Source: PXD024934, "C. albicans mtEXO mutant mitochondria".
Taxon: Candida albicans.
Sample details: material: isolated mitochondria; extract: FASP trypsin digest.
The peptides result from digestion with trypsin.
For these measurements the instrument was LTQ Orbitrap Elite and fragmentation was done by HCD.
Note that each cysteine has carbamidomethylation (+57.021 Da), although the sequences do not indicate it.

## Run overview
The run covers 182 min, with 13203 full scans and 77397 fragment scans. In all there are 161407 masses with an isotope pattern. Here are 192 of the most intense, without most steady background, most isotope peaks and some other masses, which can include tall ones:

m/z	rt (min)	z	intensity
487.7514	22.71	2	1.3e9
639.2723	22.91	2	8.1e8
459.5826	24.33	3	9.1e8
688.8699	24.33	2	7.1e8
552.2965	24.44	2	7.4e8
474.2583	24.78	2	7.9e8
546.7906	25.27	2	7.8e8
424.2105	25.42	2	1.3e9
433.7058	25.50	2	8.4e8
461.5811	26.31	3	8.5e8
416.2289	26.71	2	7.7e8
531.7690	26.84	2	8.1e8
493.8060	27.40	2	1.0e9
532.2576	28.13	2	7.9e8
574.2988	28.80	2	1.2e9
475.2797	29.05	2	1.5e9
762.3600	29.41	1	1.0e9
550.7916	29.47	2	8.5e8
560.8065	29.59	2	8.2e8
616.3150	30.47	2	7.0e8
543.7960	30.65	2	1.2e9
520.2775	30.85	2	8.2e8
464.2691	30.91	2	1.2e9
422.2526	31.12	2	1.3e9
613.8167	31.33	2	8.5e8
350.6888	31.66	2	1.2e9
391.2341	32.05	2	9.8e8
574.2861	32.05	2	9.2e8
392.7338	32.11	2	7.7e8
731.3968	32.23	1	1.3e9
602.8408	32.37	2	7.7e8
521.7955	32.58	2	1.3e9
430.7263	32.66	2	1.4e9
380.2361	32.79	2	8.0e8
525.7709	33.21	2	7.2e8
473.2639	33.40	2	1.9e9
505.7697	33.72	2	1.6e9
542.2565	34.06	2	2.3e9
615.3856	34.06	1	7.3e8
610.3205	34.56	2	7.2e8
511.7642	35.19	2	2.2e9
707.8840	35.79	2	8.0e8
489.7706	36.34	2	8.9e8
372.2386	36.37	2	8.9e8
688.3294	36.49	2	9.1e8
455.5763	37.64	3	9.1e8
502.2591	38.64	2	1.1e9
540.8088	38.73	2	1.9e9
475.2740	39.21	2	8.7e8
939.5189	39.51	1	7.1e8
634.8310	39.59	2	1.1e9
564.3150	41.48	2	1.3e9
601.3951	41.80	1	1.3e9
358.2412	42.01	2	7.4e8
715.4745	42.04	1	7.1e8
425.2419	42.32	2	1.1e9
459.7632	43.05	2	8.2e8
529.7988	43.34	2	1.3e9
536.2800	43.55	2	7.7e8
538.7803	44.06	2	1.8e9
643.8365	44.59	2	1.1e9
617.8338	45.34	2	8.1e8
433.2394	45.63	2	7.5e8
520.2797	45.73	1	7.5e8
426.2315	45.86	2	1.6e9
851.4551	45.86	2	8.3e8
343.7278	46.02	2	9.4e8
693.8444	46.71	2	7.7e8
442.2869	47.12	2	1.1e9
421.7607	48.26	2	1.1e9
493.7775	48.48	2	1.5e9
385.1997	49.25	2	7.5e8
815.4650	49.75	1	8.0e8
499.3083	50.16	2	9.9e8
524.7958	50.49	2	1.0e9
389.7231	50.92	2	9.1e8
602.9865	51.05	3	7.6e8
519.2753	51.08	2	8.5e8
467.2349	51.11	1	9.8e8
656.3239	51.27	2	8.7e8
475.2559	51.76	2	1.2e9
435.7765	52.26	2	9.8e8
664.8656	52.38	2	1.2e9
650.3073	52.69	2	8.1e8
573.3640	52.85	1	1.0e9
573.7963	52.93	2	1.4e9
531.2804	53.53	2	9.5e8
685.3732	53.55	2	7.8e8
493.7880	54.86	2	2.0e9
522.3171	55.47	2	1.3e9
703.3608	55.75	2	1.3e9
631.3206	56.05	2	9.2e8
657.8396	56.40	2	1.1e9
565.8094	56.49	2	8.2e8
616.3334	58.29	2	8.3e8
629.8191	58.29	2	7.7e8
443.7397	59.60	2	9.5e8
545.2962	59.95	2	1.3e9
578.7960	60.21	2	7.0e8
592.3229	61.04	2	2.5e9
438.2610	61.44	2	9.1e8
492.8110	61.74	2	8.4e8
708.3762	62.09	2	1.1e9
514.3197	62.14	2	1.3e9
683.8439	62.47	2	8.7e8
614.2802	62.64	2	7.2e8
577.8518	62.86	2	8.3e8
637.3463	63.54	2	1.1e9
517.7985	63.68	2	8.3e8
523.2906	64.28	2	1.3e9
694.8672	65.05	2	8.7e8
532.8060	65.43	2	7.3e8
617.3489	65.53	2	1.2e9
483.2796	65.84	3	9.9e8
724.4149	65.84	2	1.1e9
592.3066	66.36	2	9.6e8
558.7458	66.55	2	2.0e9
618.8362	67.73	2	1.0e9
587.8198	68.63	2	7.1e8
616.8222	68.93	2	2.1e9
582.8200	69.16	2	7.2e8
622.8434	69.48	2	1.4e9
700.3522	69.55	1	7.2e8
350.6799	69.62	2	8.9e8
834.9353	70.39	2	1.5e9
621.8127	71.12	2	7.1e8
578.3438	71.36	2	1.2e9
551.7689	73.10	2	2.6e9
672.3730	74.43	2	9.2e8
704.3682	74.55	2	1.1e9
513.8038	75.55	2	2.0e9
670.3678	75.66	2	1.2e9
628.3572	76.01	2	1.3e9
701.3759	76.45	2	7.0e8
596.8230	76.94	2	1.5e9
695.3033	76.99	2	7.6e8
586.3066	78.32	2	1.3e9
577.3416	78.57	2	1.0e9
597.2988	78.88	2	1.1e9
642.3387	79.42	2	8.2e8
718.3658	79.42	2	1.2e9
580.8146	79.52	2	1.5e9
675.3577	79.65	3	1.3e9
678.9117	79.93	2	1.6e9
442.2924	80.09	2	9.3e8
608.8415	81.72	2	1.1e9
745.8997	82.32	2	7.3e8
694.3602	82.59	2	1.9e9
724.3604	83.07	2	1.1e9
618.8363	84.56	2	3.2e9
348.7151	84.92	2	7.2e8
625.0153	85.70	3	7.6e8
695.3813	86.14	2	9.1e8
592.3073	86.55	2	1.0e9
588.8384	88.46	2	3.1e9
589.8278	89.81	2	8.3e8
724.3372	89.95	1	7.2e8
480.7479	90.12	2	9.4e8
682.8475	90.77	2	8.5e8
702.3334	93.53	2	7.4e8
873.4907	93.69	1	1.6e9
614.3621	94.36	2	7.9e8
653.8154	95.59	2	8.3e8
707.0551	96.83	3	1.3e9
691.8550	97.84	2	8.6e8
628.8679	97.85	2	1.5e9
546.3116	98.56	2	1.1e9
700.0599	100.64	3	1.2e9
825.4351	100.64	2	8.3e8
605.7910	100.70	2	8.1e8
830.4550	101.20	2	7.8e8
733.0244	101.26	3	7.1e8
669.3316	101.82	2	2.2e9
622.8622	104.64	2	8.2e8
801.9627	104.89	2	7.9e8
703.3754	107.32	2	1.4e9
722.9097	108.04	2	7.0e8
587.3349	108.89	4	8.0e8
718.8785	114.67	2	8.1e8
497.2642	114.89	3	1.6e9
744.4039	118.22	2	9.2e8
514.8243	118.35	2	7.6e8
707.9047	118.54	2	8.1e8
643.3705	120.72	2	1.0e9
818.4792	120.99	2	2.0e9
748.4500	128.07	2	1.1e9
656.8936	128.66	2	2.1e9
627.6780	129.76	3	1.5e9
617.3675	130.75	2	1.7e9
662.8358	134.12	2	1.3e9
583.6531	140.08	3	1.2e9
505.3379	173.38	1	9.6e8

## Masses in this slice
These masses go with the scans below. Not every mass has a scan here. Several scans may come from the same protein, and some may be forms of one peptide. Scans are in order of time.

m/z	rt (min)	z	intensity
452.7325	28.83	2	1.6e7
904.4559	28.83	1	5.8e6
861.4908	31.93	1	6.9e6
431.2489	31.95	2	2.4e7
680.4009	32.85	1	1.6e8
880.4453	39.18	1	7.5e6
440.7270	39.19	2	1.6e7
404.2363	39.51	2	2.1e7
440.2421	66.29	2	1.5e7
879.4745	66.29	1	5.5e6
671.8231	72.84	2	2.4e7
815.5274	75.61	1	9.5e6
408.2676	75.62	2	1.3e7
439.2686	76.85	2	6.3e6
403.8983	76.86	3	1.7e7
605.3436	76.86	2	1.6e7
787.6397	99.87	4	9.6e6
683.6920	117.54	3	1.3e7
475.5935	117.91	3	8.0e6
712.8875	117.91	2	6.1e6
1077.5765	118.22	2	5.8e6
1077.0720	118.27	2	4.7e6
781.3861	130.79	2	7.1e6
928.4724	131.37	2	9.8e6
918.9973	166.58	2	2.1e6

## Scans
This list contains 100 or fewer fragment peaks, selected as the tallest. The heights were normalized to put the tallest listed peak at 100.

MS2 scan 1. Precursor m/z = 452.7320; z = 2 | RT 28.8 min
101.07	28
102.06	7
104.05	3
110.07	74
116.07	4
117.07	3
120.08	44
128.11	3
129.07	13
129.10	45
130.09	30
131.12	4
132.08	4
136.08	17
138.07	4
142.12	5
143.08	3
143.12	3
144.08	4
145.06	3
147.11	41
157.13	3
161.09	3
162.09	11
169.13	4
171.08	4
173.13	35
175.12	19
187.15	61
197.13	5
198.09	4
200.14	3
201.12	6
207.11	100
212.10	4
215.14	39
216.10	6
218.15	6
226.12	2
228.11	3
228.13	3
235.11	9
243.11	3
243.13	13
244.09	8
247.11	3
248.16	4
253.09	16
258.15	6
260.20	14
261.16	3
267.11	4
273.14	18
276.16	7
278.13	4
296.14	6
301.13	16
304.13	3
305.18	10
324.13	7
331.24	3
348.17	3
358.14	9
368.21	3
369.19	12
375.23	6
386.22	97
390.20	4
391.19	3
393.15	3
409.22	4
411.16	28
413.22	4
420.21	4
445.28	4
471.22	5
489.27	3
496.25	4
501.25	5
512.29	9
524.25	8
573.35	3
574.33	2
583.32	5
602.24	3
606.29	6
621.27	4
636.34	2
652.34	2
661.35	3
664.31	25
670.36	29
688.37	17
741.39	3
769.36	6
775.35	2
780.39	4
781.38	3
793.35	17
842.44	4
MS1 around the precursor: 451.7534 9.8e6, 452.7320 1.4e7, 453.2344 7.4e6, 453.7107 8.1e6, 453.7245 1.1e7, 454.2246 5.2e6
First choice: SFSAHDLK
ID confidence: very high, 99%
Not ruled out: none close
Fragment assignments: 110.07 = imm H; 120.08 = imm F; 129.10 = y1-H2O; 130.09 = y1-NH3; 147.11 = y1; 207.11 = a2; 235.11 = b2; 260.20 = y2; 278.13 = int SAH-H2O; 296.14 = int SAH; 304.13 = b3-H2O; 324.13 = int AHD; 375.23 = y3; 409.22 = y7 2+; 411.16 = int SAHD; 512.29 = y4; 583.32 = y5; 652.34 = y6-H2O; 670.36 = y6
Likely co-fragmented peptide: HYWDGTK, charge 2, m/z 453.71; its peaks: 248.16 = y2; 301.13 = b2; 305.18 = y3; 420.21 = y4; 602.24 = b4; 606.29 = y5; 769.36 = y6

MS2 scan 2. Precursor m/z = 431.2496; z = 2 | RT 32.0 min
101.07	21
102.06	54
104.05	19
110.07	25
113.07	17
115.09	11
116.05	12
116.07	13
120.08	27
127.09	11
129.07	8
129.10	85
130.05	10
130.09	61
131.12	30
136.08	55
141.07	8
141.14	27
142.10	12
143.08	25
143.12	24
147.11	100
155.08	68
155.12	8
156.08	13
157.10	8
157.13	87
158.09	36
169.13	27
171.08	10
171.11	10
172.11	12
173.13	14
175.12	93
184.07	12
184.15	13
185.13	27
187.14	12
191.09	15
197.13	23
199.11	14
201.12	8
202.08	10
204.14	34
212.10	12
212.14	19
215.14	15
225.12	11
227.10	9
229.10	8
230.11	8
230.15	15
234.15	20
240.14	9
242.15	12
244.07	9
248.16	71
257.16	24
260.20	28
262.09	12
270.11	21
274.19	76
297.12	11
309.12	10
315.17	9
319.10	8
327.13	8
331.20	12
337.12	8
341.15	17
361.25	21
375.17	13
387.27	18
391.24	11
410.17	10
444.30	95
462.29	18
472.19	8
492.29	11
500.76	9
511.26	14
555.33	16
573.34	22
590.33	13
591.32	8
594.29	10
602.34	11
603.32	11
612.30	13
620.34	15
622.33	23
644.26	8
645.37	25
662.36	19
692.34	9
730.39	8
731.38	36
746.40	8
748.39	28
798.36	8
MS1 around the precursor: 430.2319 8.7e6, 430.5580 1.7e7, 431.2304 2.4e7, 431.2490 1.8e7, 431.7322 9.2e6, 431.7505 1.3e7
First choice: IQQTMLK
ID confidence: very high, 99%
Not ruled out: none close
Fragment assignments: 101.07 = imm Q; 104.05 = imm M; 129.10 = y1-H2O; 130.09 = y1-NH3; 147.11 = y1; 225.12 = b2-NH3; 242.15 = b2; 260.20 = y2; 391.24 = y3; 492.29 = y4; 602.34 = y5-H2O; 603.32 = y5-NH3; 620.34 = y5; 730.39 = y6-H2O; 731.38 = y6-NH3; 748.39 = y6

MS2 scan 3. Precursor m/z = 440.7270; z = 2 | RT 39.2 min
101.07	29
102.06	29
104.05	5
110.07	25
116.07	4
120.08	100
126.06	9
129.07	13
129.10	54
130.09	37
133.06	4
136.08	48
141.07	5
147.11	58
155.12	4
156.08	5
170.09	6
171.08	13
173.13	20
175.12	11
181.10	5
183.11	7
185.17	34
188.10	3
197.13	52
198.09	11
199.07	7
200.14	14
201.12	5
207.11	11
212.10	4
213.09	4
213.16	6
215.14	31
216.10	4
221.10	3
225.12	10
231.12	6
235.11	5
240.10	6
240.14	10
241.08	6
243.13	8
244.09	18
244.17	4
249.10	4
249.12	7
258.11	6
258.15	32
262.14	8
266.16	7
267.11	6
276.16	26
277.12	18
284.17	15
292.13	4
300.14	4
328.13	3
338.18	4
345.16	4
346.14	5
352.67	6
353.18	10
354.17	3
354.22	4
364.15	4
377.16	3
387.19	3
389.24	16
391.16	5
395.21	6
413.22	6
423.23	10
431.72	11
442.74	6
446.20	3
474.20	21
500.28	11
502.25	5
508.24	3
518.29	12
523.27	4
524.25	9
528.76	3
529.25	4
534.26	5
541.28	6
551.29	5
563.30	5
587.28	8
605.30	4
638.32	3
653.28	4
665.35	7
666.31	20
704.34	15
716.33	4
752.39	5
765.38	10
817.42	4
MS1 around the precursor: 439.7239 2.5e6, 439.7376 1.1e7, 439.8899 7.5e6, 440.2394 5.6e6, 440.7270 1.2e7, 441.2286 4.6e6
First choice: QSFEIEK
ID confidence: very high, 99%
Not ruled out: none close
Fragment assignments: 101.07 = a1; 102.06 = imm E; 120.08 = imm F; 129.10 = y1-H2O; 130.09 = y1-NH3; 147.11 = y1; 188.10 = a2; 198.09 = b2-H2O; 199.07 = b2-NH3; 216.10 = b2; 258.15 = y2-H2O; 276.16 = y2; 345.16 = b3-H2O; 346.14 = b3-NH3; 364.15 = int SFE; 389.24 = y3; 431.72 = prec-H2O 2+; 474.20 = b4-H2O; 500.28 = y4-H2O; 518.29 = y4; 587.28 = b5-H2O; 605.30 = b5; 665.35 = y5; 716.33 = b6-H2O; 752.39 = y6

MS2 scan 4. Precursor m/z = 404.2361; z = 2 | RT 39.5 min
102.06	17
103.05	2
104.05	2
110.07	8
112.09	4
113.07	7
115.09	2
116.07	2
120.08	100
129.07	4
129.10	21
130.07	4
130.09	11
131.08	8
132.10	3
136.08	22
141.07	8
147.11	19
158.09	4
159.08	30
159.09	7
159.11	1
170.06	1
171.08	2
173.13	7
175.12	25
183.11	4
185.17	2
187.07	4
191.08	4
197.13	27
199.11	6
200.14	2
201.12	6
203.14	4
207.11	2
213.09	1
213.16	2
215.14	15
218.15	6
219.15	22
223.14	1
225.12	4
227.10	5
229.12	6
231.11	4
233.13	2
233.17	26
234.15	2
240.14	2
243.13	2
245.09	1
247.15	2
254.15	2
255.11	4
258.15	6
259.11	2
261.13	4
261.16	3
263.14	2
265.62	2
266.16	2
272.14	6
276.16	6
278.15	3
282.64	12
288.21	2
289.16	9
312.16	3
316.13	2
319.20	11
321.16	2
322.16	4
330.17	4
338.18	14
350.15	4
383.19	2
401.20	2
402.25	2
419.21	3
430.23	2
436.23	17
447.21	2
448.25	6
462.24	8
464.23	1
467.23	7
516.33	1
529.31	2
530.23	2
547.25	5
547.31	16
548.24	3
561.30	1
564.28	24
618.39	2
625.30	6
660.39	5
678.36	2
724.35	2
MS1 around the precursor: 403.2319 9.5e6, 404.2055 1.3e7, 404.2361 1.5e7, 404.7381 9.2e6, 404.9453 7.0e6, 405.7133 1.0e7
First choice: FIVETAK
ID confidence: very high, 99%
Not ruled out: none close
Fragment assignments: 102.06 = imm E; 120.08 = imm F; 129.10 = y1-H2O; 130.09 = y1-NH3; 147.11 = y1; 200.14 = y2-H2O; 201.12 = y2-NH3; 218.15 = y2; 233.17 = a2; 261.16 = b2; 312.16 = int VET-H2O; 319.20 = y3; 330.17 = int VET; 430.23 = y4-H2O; 448.25 = y4; 529.31 = y5-H2O; 547.31 = y5; 660.39 = y6

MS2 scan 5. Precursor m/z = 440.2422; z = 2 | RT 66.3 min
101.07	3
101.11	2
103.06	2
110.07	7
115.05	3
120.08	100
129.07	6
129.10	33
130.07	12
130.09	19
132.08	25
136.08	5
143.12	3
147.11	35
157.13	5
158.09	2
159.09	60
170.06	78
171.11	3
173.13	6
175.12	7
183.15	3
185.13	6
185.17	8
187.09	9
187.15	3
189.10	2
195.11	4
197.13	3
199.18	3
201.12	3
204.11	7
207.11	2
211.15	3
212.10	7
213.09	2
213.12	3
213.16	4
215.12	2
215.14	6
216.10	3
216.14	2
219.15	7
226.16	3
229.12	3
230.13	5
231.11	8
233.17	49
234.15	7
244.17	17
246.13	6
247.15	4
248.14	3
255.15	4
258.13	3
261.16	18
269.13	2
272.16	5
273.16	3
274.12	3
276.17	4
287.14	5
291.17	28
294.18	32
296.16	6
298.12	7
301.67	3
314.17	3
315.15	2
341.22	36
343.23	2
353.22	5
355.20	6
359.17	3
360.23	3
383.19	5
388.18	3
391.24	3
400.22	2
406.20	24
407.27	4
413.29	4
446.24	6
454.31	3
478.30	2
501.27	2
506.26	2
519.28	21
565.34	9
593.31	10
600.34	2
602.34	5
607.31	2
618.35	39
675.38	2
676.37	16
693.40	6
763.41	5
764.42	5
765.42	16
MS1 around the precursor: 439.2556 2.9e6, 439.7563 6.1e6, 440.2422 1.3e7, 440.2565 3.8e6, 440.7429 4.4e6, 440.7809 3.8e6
First choice: WQSAIFK
ID confidence: very high, 99%
Not ruled out: none close
Fragment assignments: 101.07 = imm Q; 101.11 = imm K; 120.08 = imm F; 129.10 = y1-H2O; 130.09 = y1-NH3; 147.11 = y1; 159.09 = imm W; 269.13 = int QSA-H2O; 272.16 = int SAI; 276.17 = y2-H2O; 287.14 = int QSA; 294.18 = y2; 298.12 = b2-NH3; 315.15 = b2; 400.22 = int QSAI; 407.27 = y3; 478.30 = y4; 565.34 = y5; 675.38 = y6-H2O; 676.37 = y6-NH3; 693.40 = y6
Likely co-fragmented peptide: LFVIDGSK, charge 2, m/z 439.76; its peaks: 234.15 = y2; 261.16 = b2; 291.17 = y3; 360.23 = b3; 406.20 = y4; 519.28 = y5; 618.35 = y6; 765.42 = y7

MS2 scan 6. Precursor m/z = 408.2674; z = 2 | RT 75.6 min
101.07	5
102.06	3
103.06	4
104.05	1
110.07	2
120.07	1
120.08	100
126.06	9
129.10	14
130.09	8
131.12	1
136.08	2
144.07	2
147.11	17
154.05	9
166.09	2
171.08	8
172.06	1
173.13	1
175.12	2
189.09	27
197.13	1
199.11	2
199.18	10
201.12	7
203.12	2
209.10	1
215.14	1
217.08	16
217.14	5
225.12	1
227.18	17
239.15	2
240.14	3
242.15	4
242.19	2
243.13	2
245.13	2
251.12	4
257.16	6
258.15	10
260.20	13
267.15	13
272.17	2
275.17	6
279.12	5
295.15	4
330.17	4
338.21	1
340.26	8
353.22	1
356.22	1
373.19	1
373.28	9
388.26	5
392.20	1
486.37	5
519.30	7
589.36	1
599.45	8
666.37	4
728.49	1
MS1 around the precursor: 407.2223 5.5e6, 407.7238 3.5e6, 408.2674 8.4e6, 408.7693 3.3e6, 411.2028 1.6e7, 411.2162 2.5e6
First choice: SELILLK
ID confidence: very high, 99%
Not ruled out: none close
Fragment assignments: 102.06 = imm E; 129.10 = y1-H2O; 130.09 = y1-NH3; 147.11 = y1; 189.09 = a2; 217.08 = b2; 242.19 = y2-H2O; 260.20 = y2; 330.17 = b3; 338.21 = int ELI-H2O; 340.26 = int LIL; 356.22 = int ELI; 373.28 = y3; 486.37 = y4; 599.45 = y5; 728.49 = y6

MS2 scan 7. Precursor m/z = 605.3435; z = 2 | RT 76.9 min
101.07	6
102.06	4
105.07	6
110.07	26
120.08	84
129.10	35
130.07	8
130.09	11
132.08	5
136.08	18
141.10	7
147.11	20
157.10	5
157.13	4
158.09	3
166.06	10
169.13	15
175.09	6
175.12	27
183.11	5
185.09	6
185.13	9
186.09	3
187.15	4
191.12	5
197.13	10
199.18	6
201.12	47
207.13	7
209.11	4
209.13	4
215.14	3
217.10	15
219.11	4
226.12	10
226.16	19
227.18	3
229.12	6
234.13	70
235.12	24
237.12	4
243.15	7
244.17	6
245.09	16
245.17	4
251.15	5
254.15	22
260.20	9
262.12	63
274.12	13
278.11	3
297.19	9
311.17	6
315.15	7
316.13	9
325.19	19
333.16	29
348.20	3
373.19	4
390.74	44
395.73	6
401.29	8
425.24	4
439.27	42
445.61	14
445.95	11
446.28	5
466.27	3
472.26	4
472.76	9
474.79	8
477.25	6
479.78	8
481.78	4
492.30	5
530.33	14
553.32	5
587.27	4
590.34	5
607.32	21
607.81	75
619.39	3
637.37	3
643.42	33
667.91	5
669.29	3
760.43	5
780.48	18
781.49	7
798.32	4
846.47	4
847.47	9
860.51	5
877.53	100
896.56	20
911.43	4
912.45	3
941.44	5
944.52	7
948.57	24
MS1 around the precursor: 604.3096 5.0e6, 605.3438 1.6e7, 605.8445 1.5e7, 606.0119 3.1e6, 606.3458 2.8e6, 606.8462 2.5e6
First choice: NFAPHLEIIR
ID confidence: very high, 99%
Not ruled out: none close
Fragment assignments: 102.06 = imm E; 110.07 = imm H; 120.08 = imm F; 158.09 = y1-NH3; 175.12 = y1; 191.12 = int FA-CO; 199.18 = int II-CO; 207.13 = int PH-CO; 219.11 = int FA; 227.18 = int II; 234.13 = a2; 235.12 = int PH; 245.09 = b2-NH3; 251.15 = int HL; 262.12 = b2; 315.15 = b3-H2O; 316.13 = b3-NH3; 333.16 = b3; 348.20 = int PHL; 390.74 = y6 2+; 401.29 = y3; 439.27 = y7 2+; 466.27 = y8-NH3 2+; 474.79 = y8 2+; 477.25 = int PHLE; 530.33 = y4; 643.42 = y5; 780.48 = y6; 860.51 = y7-NH3; 877.53 = y7; 948.57 = y8

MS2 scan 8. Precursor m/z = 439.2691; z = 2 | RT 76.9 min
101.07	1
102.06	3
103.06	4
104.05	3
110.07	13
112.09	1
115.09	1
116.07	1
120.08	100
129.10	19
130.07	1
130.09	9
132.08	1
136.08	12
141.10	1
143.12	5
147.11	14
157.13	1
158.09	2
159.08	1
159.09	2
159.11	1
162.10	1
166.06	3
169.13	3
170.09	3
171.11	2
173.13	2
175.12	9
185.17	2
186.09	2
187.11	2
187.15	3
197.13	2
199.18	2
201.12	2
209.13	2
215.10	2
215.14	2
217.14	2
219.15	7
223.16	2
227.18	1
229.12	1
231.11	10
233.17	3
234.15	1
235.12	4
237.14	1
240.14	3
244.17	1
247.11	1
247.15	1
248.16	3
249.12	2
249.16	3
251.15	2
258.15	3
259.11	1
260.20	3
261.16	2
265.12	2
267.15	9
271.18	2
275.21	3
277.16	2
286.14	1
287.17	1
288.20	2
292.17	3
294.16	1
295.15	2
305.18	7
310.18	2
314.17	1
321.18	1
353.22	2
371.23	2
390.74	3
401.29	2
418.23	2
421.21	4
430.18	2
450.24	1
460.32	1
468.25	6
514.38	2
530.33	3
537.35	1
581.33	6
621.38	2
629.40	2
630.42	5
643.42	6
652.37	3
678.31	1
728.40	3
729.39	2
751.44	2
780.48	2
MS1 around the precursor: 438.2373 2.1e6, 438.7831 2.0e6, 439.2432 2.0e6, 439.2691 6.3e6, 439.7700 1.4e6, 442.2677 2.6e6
Against scan 7, the neutral mass is about 332.15 Da lighter. The two peak together, so the shorter may have broken off the longer in the ion source. The peaks in common include that scan's y1, y3, y4, y5, y6 and y6 2+.
First choice: PHLEIIR
ID confidence: high, 90%
Not ruled out: none close
Fragment assignments: 102.06 = imm E; 110.07 = imm H; 112.09 = imm R-NH3; 158.09 = y1-NH3; 175.12 = y1; 235.12 = b2; 271.18 = y2-NH3; 288.20 = y2; 390.74 = y6 2+; 401.29 = y3; 530.33 = y4; 643.42 = y5; 780.48 = y6

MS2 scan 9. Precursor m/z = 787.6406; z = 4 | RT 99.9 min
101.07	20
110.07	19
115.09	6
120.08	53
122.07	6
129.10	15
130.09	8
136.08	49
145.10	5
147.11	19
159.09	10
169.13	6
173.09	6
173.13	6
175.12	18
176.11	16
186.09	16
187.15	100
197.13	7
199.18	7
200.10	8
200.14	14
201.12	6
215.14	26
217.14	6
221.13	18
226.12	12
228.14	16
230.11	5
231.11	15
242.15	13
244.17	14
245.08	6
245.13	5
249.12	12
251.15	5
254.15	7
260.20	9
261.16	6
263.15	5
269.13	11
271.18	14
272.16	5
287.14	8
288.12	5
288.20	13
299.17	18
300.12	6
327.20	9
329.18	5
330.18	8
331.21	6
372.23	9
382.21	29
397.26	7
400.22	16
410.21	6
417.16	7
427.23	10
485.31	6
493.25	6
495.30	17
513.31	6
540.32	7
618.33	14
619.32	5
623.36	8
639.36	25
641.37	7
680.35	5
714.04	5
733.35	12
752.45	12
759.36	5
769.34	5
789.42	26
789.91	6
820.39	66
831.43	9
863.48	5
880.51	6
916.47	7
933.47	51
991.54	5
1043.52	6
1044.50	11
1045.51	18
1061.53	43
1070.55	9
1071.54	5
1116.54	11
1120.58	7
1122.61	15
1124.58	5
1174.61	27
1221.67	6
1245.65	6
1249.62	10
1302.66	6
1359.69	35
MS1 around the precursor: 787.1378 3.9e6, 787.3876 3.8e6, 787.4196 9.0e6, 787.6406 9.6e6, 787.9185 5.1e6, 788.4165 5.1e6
First choice: FTVWLHSMNPSDTSGTYVNQQIGGQHLK selected as M+2
ID confidence: high, 90%
Not ruled out: none close
Fragment assignments: 101.07 = imm Q; 110.07 = imm H; 120.08 = imm F; 129.10 = y1-H2O; 130.09 = y1-NH3; 136.08 = imm Y; 147.11 = y1; 159.09 = imm W; 221.13 = a2; 228.14 = int IGG; 231.11 = b2-H2O; 249.12 = b2; 260.20 = y2; 299.17 = int QIG; 300.12 = int PSD; 330.18 = b3-H2O; 397.26 = y3; 427.23 = int QQIG; 639.36 = y6; 752.45 = y7; 863.48 = y8-NH3; 880.51 = y8; 991.54 = y9-NH3; 1116.54 = b9; 1122.61 = y10; 1221.67 = y11

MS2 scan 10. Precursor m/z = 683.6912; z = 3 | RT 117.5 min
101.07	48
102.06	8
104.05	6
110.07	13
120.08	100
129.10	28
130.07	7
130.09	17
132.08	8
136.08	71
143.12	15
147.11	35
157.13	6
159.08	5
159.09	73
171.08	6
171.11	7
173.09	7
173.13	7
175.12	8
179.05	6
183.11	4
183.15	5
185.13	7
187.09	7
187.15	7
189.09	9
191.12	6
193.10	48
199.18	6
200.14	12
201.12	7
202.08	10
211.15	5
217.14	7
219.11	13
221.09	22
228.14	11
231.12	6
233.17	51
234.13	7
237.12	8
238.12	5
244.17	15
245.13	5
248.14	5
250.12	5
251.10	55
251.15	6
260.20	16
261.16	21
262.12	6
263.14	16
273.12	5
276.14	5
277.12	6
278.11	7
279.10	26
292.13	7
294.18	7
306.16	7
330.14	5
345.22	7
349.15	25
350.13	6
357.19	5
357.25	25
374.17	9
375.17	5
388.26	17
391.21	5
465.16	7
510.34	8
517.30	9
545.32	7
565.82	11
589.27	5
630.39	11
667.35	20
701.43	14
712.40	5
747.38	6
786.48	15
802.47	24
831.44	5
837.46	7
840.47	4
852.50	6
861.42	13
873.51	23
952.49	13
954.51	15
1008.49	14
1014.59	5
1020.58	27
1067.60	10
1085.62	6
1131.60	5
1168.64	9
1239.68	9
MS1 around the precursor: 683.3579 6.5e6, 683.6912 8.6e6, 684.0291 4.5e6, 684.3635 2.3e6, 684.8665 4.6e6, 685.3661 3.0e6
First choice: LFASNFEATLNQSDHLLK selected as M+1
ID confidence: very high, 98%
Not ruled out: none close
Fragment assignments: 101.07 = imm Q; 102.06 = imm E; 110.07 = imm H; 120.08 = imm F; 129.10 = y1-H2O; 130.09 = y1-NH3; 147.11 = y1; 187.15 = y3 2+; 233.17 = a2; 260.20 = y2; 261.16 = b2; 273.12 = int ASN; 330.14 = int NQS; 349.15 = int SNF; 510.34 = y4; 712.40 = y6; 840.47 = y7; 954.51 = y8; 1067.60 = y9; 1168.64 = y10; 1239.68 = y11

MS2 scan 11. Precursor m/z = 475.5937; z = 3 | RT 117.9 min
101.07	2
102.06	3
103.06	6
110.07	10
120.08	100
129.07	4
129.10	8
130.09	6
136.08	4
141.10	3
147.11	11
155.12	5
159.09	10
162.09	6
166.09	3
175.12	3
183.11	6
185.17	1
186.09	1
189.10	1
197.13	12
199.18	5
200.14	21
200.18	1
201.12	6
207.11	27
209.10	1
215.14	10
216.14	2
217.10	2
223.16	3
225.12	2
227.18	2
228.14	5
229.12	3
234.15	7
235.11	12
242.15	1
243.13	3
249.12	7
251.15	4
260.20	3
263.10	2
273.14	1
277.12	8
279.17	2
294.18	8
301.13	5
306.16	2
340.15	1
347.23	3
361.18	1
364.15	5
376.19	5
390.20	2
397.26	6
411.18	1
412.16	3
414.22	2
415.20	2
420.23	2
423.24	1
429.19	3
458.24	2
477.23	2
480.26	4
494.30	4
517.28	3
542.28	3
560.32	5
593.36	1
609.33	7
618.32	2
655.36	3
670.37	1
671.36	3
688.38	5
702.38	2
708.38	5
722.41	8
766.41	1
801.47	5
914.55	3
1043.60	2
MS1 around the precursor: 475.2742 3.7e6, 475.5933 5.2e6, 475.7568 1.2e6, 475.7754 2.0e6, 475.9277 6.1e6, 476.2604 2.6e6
First choice: FSFELLQYHIK
ID confidence: very high, 99%
Not ruled out: none close
Fragment assignments: 101.07 = imm Q; 102.06 = imm E; 110.07 = imm H; 120.08 = imm F; 129.10 = y1-H2O; 130.09 = y1-NH3; 136.08 = imm Y; 147.11 = y1; 199.18 = int LL-CO; 207.11 = a2; 215.14 = int EL-CO; 217.10 = b2-H2O; 223.16 = int HI-CO; 225.12 = int EL-H2O; 227.18 = int LL; 235.11 = b2; 242.15 = int LQ; 243.13 = int EL; 249.12 = int FE-CO; 251.15 = int HI; 260.20 = y2; 273.14 = int YH-CO; 277.12 = int FE; 301.13 = int YH; 364.15 = int SFE; 390.20 = int FEL; 397.26 = y3; 414.22 = int YHI; 429.19 = int QYH; 477.23 = int SFEL; 542.28 = int LQYH; 560.32 = y4; 671.36 = y5-NH3; 688.38 = y5; 801.47 = y6; 914.55 = y7; 1043.60 = y8

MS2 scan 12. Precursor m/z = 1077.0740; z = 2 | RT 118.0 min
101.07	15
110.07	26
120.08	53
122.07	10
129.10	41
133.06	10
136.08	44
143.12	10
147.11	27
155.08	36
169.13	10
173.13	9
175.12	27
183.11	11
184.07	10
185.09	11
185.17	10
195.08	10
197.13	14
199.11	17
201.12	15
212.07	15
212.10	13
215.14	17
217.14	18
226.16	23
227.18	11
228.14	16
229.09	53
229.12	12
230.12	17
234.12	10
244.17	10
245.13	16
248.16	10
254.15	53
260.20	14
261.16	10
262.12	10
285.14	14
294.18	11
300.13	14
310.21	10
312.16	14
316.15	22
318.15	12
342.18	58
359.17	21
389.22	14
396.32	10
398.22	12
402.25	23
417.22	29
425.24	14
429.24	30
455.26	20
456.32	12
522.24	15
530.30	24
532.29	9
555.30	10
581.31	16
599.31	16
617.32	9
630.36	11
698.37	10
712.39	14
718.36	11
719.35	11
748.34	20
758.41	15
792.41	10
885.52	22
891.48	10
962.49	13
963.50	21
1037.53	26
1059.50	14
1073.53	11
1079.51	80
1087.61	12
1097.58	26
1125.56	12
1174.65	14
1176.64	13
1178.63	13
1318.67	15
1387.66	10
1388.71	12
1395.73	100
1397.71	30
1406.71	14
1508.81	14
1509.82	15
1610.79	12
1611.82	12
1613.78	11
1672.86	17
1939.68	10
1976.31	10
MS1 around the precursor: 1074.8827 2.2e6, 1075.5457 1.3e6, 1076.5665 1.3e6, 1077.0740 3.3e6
First choice: VEPGVYLPSNPDGVVIDINR
ID confidence: high, 85%
Not ruled out: none of these, very low, 15%
Fragment assignments: 136.08 = imm Y; 175.12 = y1; 201.12 = a2; 229.12 = b2; 402.25 = y3; 630.36 = y5; 698.37 = y13 2+; 712.39 = y6-NH3; 758.41 = b7; 885.52 = y8; 1097.58 = y10; 1395.73 = y13; 1406.71 = b14-H2O; 1508.81 = y14; 1509.82 = y14 isotope

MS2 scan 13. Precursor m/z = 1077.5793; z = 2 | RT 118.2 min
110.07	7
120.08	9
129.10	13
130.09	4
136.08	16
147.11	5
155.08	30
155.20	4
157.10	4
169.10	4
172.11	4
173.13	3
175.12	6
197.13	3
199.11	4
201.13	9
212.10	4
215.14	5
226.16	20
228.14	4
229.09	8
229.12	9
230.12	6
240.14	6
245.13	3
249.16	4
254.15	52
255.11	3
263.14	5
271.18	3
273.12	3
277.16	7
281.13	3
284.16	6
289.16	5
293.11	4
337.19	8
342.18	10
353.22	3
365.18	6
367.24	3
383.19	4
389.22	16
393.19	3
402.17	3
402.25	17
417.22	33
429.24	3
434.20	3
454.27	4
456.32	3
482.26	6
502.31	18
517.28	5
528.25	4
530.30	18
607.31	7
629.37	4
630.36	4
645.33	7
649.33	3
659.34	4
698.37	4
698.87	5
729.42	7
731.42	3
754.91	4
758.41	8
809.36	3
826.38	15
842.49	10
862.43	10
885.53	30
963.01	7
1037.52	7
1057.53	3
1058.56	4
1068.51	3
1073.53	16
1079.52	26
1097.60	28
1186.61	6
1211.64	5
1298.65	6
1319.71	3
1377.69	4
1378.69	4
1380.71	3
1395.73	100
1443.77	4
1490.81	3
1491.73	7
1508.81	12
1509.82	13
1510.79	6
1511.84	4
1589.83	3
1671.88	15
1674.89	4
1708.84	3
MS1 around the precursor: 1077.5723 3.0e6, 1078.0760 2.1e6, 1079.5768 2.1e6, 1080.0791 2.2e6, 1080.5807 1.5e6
First choice: VEPGVYLPSNPDGVVIDINR selected as M+1
ID confidence: high, 90%
Not ruled out: none close
Fragment assignments: 136.08 = imm Y; 175.12 = y1; 201.13 = a2; 229.12 = b2; 254.15 = int PGV; 289.16 = y2; 365.18 = b4-H2O; 383.19 = b4; 402.25 = y3; 417.22 = int PGVY; 454.27 = a5; 482.26 = b5; 517.28 = y4; 530.30 = int PGVYL; 630.36 = y5; 645.33 = b6; 698.37 = y13 2+; 698.87 = y13 2+ isotope; 729.42 = y6; 754.91 = y14 2+; 758.41 = b7; 885.53 = y8; 963.01 = y18 2+; 1097.60 = y10; 1211.64 = y11; 1298.65 = y12; 1378.69 = y13-NH3; 1395.73 = y13; 1490.81 = y14-H2O; 1508.81 = y14; 1509.82 = y14 isotope; 1671.88 = y15

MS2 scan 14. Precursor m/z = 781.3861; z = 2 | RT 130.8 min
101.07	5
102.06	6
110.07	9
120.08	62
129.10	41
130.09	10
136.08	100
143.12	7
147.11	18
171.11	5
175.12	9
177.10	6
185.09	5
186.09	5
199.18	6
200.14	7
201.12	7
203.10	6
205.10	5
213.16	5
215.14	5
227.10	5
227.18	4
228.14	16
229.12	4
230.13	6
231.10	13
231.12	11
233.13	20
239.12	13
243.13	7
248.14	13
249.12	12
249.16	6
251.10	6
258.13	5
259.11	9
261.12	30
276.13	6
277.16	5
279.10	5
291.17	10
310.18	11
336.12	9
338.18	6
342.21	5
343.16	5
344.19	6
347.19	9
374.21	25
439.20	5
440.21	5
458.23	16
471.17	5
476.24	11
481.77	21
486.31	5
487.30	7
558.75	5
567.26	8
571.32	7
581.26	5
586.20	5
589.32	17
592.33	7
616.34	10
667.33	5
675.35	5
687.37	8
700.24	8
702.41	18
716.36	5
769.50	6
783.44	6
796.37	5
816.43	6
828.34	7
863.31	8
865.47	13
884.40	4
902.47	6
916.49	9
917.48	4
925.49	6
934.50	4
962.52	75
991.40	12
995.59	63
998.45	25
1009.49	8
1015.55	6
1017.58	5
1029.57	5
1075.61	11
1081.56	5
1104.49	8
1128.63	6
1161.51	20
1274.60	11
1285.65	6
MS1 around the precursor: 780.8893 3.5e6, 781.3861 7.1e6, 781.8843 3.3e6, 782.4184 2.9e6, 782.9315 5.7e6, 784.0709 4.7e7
First choice: EFGFFNEVTSISGK
ID confidence: high, 90%
Not ruled out: none close
Fragment assignments: 102.06 = a1; 120.08 = imm F; 129.10 = y1-H2O; 130.09 = y1-NH3; 147.11 = y1; 249.12 = a2; 259.11 = b2-H2O; 291.17 = y3; 592.33 = y6; 934.50 = y9; 1081.56 = y10; 1285.65 = y12

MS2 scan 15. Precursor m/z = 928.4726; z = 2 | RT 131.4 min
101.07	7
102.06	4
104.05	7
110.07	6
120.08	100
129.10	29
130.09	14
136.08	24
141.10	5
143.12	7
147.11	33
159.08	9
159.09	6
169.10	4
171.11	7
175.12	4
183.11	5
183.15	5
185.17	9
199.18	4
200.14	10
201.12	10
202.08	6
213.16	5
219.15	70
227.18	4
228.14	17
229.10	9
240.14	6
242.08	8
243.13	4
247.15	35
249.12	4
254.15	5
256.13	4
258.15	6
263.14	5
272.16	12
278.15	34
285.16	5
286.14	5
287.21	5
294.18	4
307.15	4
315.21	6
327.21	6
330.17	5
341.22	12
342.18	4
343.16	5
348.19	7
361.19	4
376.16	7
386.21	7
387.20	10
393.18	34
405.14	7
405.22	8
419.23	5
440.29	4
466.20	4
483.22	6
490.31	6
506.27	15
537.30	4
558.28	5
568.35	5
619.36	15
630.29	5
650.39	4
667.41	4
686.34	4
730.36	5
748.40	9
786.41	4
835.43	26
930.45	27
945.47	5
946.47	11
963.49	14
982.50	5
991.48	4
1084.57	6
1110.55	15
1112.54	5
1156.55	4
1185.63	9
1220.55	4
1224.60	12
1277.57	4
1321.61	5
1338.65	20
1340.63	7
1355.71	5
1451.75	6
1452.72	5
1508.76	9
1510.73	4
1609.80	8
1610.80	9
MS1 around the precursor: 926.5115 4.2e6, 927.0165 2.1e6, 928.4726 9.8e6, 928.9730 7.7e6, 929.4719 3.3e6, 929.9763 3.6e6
First choice: FVTGLNNFQSELIDMK
ID confidence: very high, 99%
Not ruled out: none close
Fragment assignments: 101.07 = imm Q; 102.06 = imm E; 104.05 = imm M; 120.08 = imm F; 129.10 = y1-H2O; 130.09 = y1-NH3; 143.12 = int GL-CO; 147.11 = y1; 159.08 = int TG; 171.11 = int GL; 183.11 = int VT-H2O; 199.18 = int LI-CO; 200.14 = int LN-CO; 201.12 = int VT; 219.15 = a2; 227.18 = int LI; 228.14 = int LN; 229.10 = int NN; 240.14 = int VTG-H2O; 243.13 = int EL; 247.15 = b2; 254.15 = int TGL-H2O; 258.15 = int VTG; 272.16 = int TGL; 278.15 = y2; 285.16 = int GLN; 330.17 = int SEL; 342.18 = int LNN; 348.19 = b3; 376.16 = int NNF; 386.21 = int TGLN; 387.20 = b4-H2O; 393.18 = y3; 405.22 = b4; 506.27 = y4; 619.36 = y5; 748.40 = y6; 835.43 = y7; 945.47 = y8-H2O; 946.47 = y8-NH3; 963.49 = y8; 1110.55 = y9; 1224.60 = y10; 1321.61 = y11-NH3; 1338.65 = y11; 1508.76 = y13; 1609.80 = y14; 1610.80 = y14 isotope

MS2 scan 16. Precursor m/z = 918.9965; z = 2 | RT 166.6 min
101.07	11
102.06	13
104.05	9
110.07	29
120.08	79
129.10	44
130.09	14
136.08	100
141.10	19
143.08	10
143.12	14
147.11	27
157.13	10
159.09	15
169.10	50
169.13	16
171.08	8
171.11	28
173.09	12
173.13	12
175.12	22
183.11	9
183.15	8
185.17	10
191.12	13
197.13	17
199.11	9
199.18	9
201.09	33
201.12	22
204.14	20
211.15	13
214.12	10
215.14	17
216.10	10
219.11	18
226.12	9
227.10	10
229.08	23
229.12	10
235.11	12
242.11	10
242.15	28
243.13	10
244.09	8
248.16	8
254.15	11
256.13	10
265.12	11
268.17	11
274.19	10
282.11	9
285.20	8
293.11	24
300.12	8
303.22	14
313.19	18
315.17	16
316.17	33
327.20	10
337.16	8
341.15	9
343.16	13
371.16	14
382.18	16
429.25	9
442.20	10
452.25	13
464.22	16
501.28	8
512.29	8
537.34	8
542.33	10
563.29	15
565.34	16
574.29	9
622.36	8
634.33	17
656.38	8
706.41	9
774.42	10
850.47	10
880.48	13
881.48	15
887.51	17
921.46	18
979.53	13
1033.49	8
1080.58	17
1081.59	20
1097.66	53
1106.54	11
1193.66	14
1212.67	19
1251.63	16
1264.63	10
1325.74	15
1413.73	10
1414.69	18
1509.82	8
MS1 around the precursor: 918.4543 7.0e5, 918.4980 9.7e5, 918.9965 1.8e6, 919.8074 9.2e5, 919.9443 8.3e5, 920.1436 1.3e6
First choice: FAYEIDPILAVNLAMR selected as M+1
ID confidence: high, 90%
Not ruled out: none close
Fragment assignments: 102.06 = imm E; 104.05 = imm M; 120.08 = imm F; 136.08 = imm Y; 175.12 = y1; 191.12 = a2; 219.11 = b2; 316.17 = int LAM; 327.20 = int VNL; 382.18 = b3; 774.42 = y7; 887.51 = y8; 1097.66 = y10; 1212.67 = y11; 1325.74 = y12

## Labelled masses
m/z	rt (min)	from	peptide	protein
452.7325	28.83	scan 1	SFSAHDLK	STT4
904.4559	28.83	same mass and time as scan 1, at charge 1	SFSAHDLK	STT4
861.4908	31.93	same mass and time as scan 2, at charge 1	IQQTMLK	STT4
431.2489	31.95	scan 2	IQQTMLK	STT4
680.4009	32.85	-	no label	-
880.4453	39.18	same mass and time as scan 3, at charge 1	QSFEIEK	STT4
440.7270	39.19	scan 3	QSFEIEK	STT4
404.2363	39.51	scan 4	FIVETAK	STT4
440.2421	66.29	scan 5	WQSAIFK	STT4
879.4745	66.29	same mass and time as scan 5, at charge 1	WQSAIFK	STT4
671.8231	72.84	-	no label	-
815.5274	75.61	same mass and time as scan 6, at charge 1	SELILLK	STT4
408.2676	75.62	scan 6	SELILLK	STT4
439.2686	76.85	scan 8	PHLEIIR	STT4
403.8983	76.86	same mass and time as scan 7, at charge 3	NFAPHLEIIR	STT4
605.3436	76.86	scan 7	NFAPHLEIIR	STT4
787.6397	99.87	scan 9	FTVWLHSMNPSDTSGTYVNQQIGGQHLK selected as M+2	STT4
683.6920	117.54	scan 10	LFASNFEATLNQSDHLLK selected as M+1	STT4
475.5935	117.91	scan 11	FSFELLQYHIK	STT4
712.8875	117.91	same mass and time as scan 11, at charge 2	FSFELLQYHIK	STT4
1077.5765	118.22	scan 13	VEPGVYLPSNPDGVVIDINR selected as M+1	STT4
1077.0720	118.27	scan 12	VEPGVYLPSNPDGVVIDINR	STT4
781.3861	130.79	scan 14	EFGFFNEVTSISGK	STT4
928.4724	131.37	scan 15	FVTGLNNFQSELIDMK	STT4
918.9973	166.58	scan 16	FAYEIDPILAVNLAMR selected as M+1	STT4

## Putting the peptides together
- Scans 1, 2, 3, 4, 5, 6, 7, 8, 9, 10, 11, 12, 13, 14, 15 and 16: 15 peptides of 1-phosphatidylinositol 4-kinase (STT4, A0A1D8PTE0). These scans cover residues 1211-1238, 1270-1280, 1318-1324, 1329-1344, 1359-1402, 1510-1516, 1552-1566, 1571-1584, 1609-1628 and 1662-1675 of its 1927 residues.